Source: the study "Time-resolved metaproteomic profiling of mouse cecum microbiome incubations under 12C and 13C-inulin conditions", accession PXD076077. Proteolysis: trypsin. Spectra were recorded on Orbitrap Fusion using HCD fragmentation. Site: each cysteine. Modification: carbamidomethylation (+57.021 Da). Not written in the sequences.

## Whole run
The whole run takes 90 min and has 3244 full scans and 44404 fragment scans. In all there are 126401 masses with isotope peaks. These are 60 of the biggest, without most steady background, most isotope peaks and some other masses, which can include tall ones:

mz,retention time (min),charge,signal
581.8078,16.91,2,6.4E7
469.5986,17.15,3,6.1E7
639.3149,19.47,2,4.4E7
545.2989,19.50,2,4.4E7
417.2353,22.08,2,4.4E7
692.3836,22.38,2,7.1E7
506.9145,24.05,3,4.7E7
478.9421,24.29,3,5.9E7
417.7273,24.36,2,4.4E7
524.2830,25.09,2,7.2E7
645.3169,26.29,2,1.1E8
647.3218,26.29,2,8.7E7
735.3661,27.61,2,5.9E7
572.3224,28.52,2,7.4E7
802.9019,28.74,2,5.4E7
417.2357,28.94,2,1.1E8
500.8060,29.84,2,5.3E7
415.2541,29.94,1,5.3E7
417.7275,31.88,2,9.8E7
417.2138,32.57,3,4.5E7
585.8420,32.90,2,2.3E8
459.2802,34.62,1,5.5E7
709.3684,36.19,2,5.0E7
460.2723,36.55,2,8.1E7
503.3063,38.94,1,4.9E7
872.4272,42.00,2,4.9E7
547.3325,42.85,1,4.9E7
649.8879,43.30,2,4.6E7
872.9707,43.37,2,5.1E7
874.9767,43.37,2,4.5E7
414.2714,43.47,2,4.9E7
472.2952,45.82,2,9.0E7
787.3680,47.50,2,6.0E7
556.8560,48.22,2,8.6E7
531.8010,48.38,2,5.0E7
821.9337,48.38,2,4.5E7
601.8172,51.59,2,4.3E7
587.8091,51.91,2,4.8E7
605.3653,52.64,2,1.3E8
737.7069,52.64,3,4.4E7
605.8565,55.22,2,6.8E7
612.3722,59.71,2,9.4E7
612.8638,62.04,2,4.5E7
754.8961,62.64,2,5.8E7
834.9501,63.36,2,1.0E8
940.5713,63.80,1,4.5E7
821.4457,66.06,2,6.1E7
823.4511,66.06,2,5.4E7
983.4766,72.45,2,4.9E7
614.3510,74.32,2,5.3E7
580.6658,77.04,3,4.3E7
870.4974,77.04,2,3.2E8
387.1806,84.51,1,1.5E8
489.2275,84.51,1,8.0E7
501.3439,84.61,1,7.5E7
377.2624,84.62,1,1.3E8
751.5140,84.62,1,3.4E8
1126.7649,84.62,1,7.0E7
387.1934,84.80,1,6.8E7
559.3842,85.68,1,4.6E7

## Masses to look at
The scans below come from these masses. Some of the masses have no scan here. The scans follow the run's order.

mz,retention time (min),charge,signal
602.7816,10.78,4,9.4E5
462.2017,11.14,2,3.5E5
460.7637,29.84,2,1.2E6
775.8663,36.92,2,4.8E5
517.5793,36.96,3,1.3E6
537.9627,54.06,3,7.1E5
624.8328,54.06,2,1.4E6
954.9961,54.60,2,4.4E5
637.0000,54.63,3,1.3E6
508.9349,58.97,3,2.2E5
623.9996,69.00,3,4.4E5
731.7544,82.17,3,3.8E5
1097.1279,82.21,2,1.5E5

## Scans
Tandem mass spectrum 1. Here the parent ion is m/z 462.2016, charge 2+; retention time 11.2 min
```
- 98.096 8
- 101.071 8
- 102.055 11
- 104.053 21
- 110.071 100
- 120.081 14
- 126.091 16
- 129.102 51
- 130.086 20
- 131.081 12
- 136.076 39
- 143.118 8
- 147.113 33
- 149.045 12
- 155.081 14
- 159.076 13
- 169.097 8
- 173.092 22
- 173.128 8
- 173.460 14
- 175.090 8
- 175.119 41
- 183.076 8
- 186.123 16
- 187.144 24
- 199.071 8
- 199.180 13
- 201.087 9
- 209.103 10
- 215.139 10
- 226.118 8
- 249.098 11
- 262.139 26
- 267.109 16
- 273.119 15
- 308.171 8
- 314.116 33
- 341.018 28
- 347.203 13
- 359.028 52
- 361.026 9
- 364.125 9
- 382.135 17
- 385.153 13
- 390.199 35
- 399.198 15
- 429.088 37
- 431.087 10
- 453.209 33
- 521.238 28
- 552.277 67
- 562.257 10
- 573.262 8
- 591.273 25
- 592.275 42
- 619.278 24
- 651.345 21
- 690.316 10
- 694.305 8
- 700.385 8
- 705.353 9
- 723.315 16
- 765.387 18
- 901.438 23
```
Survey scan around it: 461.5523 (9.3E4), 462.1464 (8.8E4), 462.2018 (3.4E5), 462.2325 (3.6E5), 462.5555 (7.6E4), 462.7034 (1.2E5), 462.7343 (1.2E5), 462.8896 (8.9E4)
Suggested sequence: EAMAMGADK [99%]
Fragment annotation: 129.10 [y1-H2O]; 592.28 [y6]; 390.20 [y4]; 147.11 [y1]; 314.12 [b3-H2O]; 521.24 [y5]; 262.14 [y2]; 173.09 [a2]; 104.05 [immonium M]; 130.09 [y1-NH3]; 723.32 [y7]; 385.15 [b4-H2O]; 102.06 [a1]; 201.09 [b2]; 183.08 [b2-H2O]

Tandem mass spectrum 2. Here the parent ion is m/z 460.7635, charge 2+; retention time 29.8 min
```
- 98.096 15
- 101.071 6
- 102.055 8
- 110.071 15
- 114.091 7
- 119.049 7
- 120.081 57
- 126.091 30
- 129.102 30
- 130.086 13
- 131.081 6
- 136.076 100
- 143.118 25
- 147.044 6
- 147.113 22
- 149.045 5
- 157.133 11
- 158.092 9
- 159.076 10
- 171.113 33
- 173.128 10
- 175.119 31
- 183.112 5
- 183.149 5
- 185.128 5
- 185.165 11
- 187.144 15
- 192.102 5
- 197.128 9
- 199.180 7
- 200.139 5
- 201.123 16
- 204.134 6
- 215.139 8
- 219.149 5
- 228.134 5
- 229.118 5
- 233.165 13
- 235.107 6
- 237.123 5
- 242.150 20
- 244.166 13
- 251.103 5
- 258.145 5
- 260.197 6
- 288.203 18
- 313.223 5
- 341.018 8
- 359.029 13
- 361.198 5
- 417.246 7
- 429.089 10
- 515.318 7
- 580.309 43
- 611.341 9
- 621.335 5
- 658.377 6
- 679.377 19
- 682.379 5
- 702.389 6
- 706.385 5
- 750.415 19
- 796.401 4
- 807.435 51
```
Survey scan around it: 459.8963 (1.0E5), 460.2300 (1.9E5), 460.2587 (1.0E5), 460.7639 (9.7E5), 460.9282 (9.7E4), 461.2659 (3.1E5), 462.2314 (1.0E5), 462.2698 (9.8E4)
Suggested sequence: LGAVYELR [99%]
Fragment annotation: 136.08 [immonium Y]; 807.44 [y7]; 580.31 [y4]; 171.11 [b2]; 175.12 [y1]; 143.12 [a2]; 242.15 [b3]; 750.42 [y6]; 679.38 [y5]; 288.20 [y2]; 158.09 [y1-NH3]; 102.06 [immonium E]; 417.25 [y3]; 228.13 [internal GAV]

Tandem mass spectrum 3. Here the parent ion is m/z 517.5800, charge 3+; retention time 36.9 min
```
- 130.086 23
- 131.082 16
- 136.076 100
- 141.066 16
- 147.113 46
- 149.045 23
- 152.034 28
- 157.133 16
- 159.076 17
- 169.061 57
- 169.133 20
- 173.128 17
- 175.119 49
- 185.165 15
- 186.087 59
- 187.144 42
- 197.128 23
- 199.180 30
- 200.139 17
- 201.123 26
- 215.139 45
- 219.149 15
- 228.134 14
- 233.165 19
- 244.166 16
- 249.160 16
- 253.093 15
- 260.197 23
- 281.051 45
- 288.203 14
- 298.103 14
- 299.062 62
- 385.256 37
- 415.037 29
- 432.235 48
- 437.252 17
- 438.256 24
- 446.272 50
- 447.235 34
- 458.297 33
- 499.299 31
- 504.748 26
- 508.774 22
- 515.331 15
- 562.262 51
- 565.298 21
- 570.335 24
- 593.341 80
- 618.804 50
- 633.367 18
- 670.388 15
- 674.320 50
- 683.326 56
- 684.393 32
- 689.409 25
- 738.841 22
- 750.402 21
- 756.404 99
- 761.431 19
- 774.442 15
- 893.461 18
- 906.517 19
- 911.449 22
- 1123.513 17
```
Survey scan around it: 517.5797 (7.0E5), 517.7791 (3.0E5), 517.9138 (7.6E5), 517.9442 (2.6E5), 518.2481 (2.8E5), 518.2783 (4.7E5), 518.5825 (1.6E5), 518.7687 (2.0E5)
Suggested sequence: GQELDDHYFGTIR [99%]
Fragment annotation: 136.08 [immonium Y]; 756.40 [y6]; 593.34 [y5]; 186.09 [b2]; 169.06 [b2-NH3]; 683.33 [y11++]; 562.26 [y9++]; 618.80 [y10++]; 674.32 [y11-H2O++]; 446.27 [y4]; 175.12 [y1]; 215.14 [internal TI]; 187.14 [internal TI-CO]; 447.24 [y7++]; 504.75 [y8++]; 197.13 [internal TI-H2O]; 738.84 [y12-NH3++]; 893.46 [y7]; 1123.51 [y9]; 159.08 [internal GT]; 141.07 [internal GT-H2O]; 131.08 [internal GT-CO]; 253.09 [internal DH]; 288.20 [y2]; 298.10 [b3-NH3]

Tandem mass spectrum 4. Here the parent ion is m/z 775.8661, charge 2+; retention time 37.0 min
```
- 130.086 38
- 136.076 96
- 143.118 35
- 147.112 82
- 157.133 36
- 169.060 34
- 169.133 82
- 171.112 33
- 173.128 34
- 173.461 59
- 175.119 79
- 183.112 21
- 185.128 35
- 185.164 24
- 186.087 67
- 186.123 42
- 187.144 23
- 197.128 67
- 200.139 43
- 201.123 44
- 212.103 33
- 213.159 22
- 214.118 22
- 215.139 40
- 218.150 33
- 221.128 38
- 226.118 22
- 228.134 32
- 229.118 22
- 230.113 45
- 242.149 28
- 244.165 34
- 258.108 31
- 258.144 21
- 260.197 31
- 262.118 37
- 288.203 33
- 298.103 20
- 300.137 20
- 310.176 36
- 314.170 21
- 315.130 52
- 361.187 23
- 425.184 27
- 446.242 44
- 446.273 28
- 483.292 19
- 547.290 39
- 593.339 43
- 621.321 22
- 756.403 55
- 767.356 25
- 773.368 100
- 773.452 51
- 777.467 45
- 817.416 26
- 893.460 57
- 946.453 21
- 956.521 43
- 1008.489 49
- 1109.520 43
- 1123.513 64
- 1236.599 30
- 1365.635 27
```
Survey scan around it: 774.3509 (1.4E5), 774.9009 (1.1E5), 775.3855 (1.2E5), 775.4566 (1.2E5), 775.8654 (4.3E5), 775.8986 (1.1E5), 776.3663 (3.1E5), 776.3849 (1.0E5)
Same neutral mass as scan 3, at another charge and at about the same time. Recurring here: that scan's b2, y1, y2, y4, y5, y6, y7 and y9.
Suggested sequence: GQELDDHYFGTIR [99%]
Fragment annotation: 136.08 [immonium Y]; 175.12 [y1]; 186.09 [b2]; 1123.51 [y9]; 893.46 [y7]; 756.40 [y6]; 315.13 [b3]; 1008.49 [y8]; 593.34 [y5]; 169.06 [b2-NH3]; 288.20 [y2]; 1236.60 [y10]; 446.27 [y4]; 1365.64 [y11]; 767.36 [parent-NH3++]; 298.10 [b3-NH3]

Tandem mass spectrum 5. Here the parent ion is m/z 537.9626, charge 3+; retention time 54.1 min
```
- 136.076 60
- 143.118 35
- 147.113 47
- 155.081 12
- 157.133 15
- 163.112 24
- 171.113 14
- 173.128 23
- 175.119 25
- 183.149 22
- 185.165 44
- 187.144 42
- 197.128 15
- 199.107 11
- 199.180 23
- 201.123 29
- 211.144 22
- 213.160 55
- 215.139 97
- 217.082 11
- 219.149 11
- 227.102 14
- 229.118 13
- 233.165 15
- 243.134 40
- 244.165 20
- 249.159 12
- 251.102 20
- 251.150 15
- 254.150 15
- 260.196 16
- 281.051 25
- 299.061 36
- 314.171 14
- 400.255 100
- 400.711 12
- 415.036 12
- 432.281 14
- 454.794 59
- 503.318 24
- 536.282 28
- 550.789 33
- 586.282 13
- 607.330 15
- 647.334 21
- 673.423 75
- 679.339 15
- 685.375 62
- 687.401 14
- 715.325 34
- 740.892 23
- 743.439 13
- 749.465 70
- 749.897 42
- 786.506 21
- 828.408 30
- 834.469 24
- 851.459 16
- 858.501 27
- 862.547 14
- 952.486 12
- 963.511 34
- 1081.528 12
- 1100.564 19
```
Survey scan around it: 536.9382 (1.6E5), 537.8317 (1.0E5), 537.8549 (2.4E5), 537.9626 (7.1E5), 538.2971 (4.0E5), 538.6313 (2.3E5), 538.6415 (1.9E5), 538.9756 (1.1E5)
Suggested sequence: IEGVLHEFSSIPGVK [99%]
Fragment annotation: 400.26 [y4]; 215.14 [a2]; 685.38 [y13++]; 147.11 [y1]; 749.90 [y14++]; 243.13 [b2]; 963.51 [y9]; 550.79 [y10++]; 834.47 [y8]; 740.89 [y14-H2O++]; 1100.56 [y10]; 607.33 [y11++]; 254.15 [internal PGV]; 687.40 [y7]; 1081.53 [b10-H2O]

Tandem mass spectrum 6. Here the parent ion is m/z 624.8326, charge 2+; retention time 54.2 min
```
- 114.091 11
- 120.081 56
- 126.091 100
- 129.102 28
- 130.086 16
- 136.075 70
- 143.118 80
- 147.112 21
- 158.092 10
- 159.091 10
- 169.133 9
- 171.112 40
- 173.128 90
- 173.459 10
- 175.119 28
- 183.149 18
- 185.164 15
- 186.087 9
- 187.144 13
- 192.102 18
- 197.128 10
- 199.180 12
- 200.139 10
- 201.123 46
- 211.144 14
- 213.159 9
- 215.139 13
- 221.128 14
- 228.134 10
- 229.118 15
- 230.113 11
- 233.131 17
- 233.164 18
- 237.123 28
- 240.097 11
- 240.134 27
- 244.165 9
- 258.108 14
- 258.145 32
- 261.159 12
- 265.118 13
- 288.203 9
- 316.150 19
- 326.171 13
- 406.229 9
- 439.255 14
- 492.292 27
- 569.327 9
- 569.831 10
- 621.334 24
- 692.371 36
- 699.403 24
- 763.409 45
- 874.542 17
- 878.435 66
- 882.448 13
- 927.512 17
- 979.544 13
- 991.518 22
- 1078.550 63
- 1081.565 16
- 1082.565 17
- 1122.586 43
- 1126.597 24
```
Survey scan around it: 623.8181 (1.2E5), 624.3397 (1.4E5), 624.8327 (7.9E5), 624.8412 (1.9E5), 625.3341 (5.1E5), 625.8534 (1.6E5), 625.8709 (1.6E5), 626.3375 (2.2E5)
Suggested sequence: AVSLDAAEGFIR [99%]
Fragment annotation: 143.12 [a2]; 878.44 [y8]; 1078.55 [y10]; 120.08 [immonium F]; 763.41 [y7]; 171.11 [b2]; 692.37 [y6]; 258.15 [b3]; 175.12 [y1]; 492.29 [y4]; 240.13 [b3-H2O]; 621.33 [y5]; 991.52 [y9]; 316.15 [internal SLD]; 258.11 [internal DAA]; 158.09 [y1-NH3]; 288.20 [y2]

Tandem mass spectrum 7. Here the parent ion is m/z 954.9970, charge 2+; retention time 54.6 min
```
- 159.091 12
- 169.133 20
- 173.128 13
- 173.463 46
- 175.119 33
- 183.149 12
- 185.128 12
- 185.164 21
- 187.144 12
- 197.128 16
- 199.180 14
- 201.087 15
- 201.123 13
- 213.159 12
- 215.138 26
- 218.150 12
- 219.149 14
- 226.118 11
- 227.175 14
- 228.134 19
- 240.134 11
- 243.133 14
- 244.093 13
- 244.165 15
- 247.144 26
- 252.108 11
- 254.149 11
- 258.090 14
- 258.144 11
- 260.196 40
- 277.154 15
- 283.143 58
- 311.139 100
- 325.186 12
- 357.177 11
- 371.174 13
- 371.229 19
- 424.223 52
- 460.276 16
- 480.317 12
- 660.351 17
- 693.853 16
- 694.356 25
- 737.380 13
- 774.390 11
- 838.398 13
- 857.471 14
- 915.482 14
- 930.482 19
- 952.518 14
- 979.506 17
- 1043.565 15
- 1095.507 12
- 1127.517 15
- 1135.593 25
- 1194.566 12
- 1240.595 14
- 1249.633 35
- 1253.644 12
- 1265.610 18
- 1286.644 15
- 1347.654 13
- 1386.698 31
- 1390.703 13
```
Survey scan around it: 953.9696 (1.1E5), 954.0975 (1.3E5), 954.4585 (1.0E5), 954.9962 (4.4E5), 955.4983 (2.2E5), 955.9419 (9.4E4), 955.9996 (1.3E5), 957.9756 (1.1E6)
Suggested sequence: FYLVHNGVIENYAELK [99%]
Fragment annotation: 311.14 [b2]; 283.14 [a2]; 424.22 [b3]; 260.20 [y2]; 1249.63 [y11]; 1386.70 [y12]; 215.14 [internal IE-CO]; 1135.59 [y10]; 694.36 [y12++ isotope]; 185.16 [internal LV-CO]; 371.23 [y3-H2O]; 930.48 [b8]; 979.51 [y8]; 660.35 [b5]; 693.85 [y12++]; 460.28 [y4]; 1286.64 [b11]; 277.15 [internal YL]; 201.09 [internal AE]; 1043.57 [b9]; 243.13 [internal IE]; 737.38 [y6]; 244.09 [internal EN]; 213.16 [internal LV]; 357.18 [internal IEN]; 774.39 [b6]; 252.11 [internal HN]

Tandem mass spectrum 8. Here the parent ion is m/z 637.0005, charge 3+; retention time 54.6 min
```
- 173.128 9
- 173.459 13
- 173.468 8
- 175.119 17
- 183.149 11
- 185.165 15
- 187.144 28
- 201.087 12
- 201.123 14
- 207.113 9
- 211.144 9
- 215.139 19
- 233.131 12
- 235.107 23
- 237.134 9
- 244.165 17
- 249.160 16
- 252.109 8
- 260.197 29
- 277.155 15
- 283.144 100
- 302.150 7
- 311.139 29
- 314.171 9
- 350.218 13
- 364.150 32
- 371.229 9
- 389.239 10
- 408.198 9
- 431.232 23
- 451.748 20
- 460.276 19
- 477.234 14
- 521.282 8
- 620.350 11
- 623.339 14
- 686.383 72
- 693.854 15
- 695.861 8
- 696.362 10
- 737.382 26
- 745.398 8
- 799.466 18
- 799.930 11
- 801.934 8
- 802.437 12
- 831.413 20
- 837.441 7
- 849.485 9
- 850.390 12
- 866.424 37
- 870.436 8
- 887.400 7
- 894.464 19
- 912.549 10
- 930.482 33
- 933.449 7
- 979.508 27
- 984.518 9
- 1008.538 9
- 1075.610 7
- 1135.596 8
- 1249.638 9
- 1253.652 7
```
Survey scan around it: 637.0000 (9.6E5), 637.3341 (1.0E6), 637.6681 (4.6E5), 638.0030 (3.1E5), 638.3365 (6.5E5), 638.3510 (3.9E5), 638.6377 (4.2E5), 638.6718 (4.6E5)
The same neutral mass as scan 7, in a different charge state and at about the same time. Recurring here: that scan's b8, y2, y4, y6, y8, y10, y11 and y12++.
Suggested sequence: FYLVHNGVIENYAELK [99%]
Fragment annotation: 283.14 [a2]; 866.42 [y7]; 930.48 [b8]; 364.15 [internal YAE]; 311.14 [b2]; 260.20 [y2]; 979.51 [y8]; 737.38 [y6]; 831.41 [b7]; 460.28 [y4]; 693.85 [y12++]; 623.34 [y5]; 477.23 [internal YAEL]; 350.22 [internal LVH]; 799.93 [y14++]; 389.24 [y3]; 408.20 [internal VHNG]; 371.23 [y3-H2O]; 314.17 [internal AEL]; 1249.64 [y11]; 1135.60 [y10]

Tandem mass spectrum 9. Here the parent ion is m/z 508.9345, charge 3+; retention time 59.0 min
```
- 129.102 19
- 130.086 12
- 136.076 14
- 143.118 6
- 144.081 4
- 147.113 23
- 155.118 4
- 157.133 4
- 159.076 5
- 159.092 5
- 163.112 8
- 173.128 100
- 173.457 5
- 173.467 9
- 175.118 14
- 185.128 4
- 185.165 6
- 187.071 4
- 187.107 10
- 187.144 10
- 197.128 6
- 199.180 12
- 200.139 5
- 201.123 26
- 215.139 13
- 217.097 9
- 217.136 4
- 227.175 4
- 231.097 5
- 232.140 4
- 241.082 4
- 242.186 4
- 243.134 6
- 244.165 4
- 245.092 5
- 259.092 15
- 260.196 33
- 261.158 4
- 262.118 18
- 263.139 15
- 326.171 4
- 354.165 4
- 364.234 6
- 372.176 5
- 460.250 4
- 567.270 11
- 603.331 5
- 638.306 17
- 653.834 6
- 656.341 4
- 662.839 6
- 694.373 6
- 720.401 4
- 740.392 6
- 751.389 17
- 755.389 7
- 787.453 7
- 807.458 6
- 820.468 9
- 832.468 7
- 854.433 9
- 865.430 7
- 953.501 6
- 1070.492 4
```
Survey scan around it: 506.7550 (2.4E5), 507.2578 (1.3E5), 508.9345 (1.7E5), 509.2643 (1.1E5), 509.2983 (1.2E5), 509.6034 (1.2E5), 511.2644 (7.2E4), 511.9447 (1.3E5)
Suggested sequence: SLEEIVNHVEDLK [99%]
Fragment annotation: 173.13 [a2]; 260.20 [y2]; 201.12 [b2]; 147.11 [y1]; 129.10 [y1-H2O]; 130.09 [y1-NH3]; 854.43 [y7]; 662.84 [y11++]; 953.50 [y8]; 740.39 [y6]; 653.83 [y11-H2O++]; 372.18 [internal LEE]; 603.33 [y5]; 242.19 [y2-H2O]; 354.17 [internal LEE-H2O]

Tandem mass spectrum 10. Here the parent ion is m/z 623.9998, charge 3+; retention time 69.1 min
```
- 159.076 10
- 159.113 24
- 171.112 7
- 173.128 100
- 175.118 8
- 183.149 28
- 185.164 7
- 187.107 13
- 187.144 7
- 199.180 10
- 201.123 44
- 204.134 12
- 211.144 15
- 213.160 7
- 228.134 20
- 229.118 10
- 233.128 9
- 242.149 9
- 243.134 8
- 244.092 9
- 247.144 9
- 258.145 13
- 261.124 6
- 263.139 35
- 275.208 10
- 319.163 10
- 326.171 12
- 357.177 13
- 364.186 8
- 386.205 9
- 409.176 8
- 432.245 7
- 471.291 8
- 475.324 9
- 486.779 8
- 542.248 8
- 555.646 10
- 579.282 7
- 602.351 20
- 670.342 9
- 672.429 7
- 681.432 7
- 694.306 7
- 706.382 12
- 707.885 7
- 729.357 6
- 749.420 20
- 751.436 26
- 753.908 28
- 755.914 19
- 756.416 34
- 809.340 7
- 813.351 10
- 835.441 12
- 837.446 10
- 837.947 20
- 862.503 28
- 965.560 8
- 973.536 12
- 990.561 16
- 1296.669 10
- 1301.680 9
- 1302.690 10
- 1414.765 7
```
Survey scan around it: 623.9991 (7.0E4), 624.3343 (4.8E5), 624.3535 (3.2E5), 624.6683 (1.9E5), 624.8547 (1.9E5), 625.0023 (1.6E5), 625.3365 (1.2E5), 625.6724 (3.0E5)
Suggested sequence: SLYPLDTDTIFESIKK [45%]; alternatively SLYPLDTDTIFESLKK [45%]
Fragment annotation (top candidate): 173.13 [a2]; 201.12 [b2]; 753.91 [y13++]; 751.44 [y6]; 835.44 [y14++]; 326.17 [internal PLD]; 1296.67 [y11]; 275.21 [y2]; 475.32 [y4]; 965.56 [y8]; 364.19 [b3]; 542.25 [internal PLDTD]

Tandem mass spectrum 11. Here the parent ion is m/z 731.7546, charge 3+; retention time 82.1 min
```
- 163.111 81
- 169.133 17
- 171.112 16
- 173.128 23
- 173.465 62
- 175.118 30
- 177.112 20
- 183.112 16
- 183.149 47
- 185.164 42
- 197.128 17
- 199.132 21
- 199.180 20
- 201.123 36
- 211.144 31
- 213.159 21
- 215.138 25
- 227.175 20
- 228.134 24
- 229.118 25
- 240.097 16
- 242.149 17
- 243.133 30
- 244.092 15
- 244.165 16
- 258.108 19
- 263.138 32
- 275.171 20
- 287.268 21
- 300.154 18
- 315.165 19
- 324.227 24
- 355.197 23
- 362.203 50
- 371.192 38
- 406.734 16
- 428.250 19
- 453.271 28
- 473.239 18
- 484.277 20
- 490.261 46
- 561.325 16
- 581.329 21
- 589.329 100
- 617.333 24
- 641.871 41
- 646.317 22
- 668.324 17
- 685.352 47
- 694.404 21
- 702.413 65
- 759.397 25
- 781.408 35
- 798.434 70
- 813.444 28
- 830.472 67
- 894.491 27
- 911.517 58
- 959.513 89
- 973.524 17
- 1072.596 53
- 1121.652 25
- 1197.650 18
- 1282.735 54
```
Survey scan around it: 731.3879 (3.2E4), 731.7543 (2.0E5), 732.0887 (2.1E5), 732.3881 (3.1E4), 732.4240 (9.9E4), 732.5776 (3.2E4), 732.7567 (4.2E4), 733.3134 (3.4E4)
Suggested sequence: ISNIQEILPILEQLVQTGGK [99%]
Fragment annotation: 589.33 [y6]; 959.51 [y9]; 798.43 [b7]; 830.47 [y8]; 702.41 [y7]; 911.52 [b8]; 1282.74 [y12]; 1072.60 [y10]; 362.20 [y4]; 183.15 [internal LP-CO]; 685.35 [b6]; 490.26 [y5]; 185.16 [internal LV-CO]; 641.87 [y12++]; 371.19 [internal IQE]; 201.12 [b2]; 781.41 [b7-NH3]; 211.14 [internal LP]; 243.13 [internal EI]; 813.44 [y8-NH3]; 453.27 [internal EILP]; 894.49 [b8-NH3]; 215.14 [internal EI-CO]; 1121.65 [b10]; 324.23 [internal ILP]; 228.13 [internal NI]; 173.13 [a2]; 581.33 [internal PILEQ]; 213.16 [internal LV]; 227.18 [internal IL]; 484.28 [internal IQEI]; 199.18 [internal IL-CO]; 315.17 [b3]; 428.25 [b4]; 258.11 [internal QE]; 473.24 [y5-NH3]; 668.32 [b6-NH3]; 242.15 [internal IQ]; 183.11 [b2-H2O]; 240.10 [internal QE-H2O]; 406.73 [y8-H2O++]

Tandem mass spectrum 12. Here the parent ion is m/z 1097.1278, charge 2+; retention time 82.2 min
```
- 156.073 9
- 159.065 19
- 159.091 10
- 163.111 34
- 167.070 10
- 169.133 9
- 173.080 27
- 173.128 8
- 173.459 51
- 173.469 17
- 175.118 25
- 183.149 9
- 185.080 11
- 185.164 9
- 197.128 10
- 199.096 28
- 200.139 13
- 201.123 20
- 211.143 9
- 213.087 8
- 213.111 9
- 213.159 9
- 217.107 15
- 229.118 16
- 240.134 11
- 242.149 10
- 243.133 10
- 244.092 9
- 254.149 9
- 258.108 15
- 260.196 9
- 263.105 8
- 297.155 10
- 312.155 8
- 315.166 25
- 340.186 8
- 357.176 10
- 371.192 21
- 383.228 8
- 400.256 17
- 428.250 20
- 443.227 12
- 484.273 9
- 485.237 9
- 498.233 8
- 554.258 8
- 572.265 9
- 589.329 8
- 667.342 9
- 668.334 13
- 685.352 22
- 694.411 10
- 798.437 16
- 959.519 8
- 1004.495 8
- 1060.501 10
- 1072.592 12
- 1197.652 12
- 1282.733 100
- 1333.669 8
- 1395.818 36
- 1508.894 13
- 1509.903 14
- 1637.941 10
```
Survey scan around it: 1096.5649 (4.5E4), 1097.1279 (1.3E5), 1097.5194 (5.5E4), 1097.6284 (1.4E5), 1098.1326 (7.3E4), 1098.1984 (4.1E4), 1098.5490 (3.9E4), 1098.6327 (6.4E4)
The same neutral mass as scan 11, at another charge and at about the same time. Shared peaks include that scan's b3, b4, b6, b7, y6, y9, y10 and y12.
Suggested sequence: ISNIQEILPILEQLVQTGGK [99%]
Fragment annotation: 1282.73 [y12]; 1395.82 [y13]; 315.17 [b3]; 685.35 [b6]; 371.19 [internal IQE]; 428.25 [b4]; 201.12 [b2]; 400.26 [a4]; 798.44 [b7]; 1509.90 [y14 isotope]; 1508.89 [y14]; 1072.59 [y10]; 443.23 [internal SNIQ]; 297.16 [b3-H2O]; 694.41 [internal PILEQL]; 1637.94 [y15]; 484.27 [internal IQEI]; 667.34 [b6-H2O]; 485.24 [internal NIQE]; 589.33 [y6]; 959.52 [y9]; 173.13 [a2]

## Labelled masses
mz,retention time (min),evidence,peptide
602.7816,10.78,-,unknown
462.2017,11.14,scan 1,EAMAMGADK
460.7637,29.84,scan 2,LGAVYELR
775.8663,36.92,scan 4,GQELDDHYFGTIR
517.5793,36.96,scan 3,GQELDDHYFGTIR
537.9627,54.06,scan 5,IEGVLHEFSSIPGVK
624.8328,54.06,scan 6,AVSLDAAEGFIR
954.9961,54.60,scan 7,FYLVHNGVIENYAELK
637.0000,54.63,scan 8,FYLVHNGVIENYAELK
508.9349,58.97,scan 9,SLEEIVNHVEDLK
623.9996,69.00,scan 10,SLYPLDTDTIFESIKK (I or L uncertain)
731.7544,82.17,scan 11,ISNIQEILPILEQLVQTGGK
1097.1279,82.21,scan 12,ISNIQEILPILEQLVQTGGK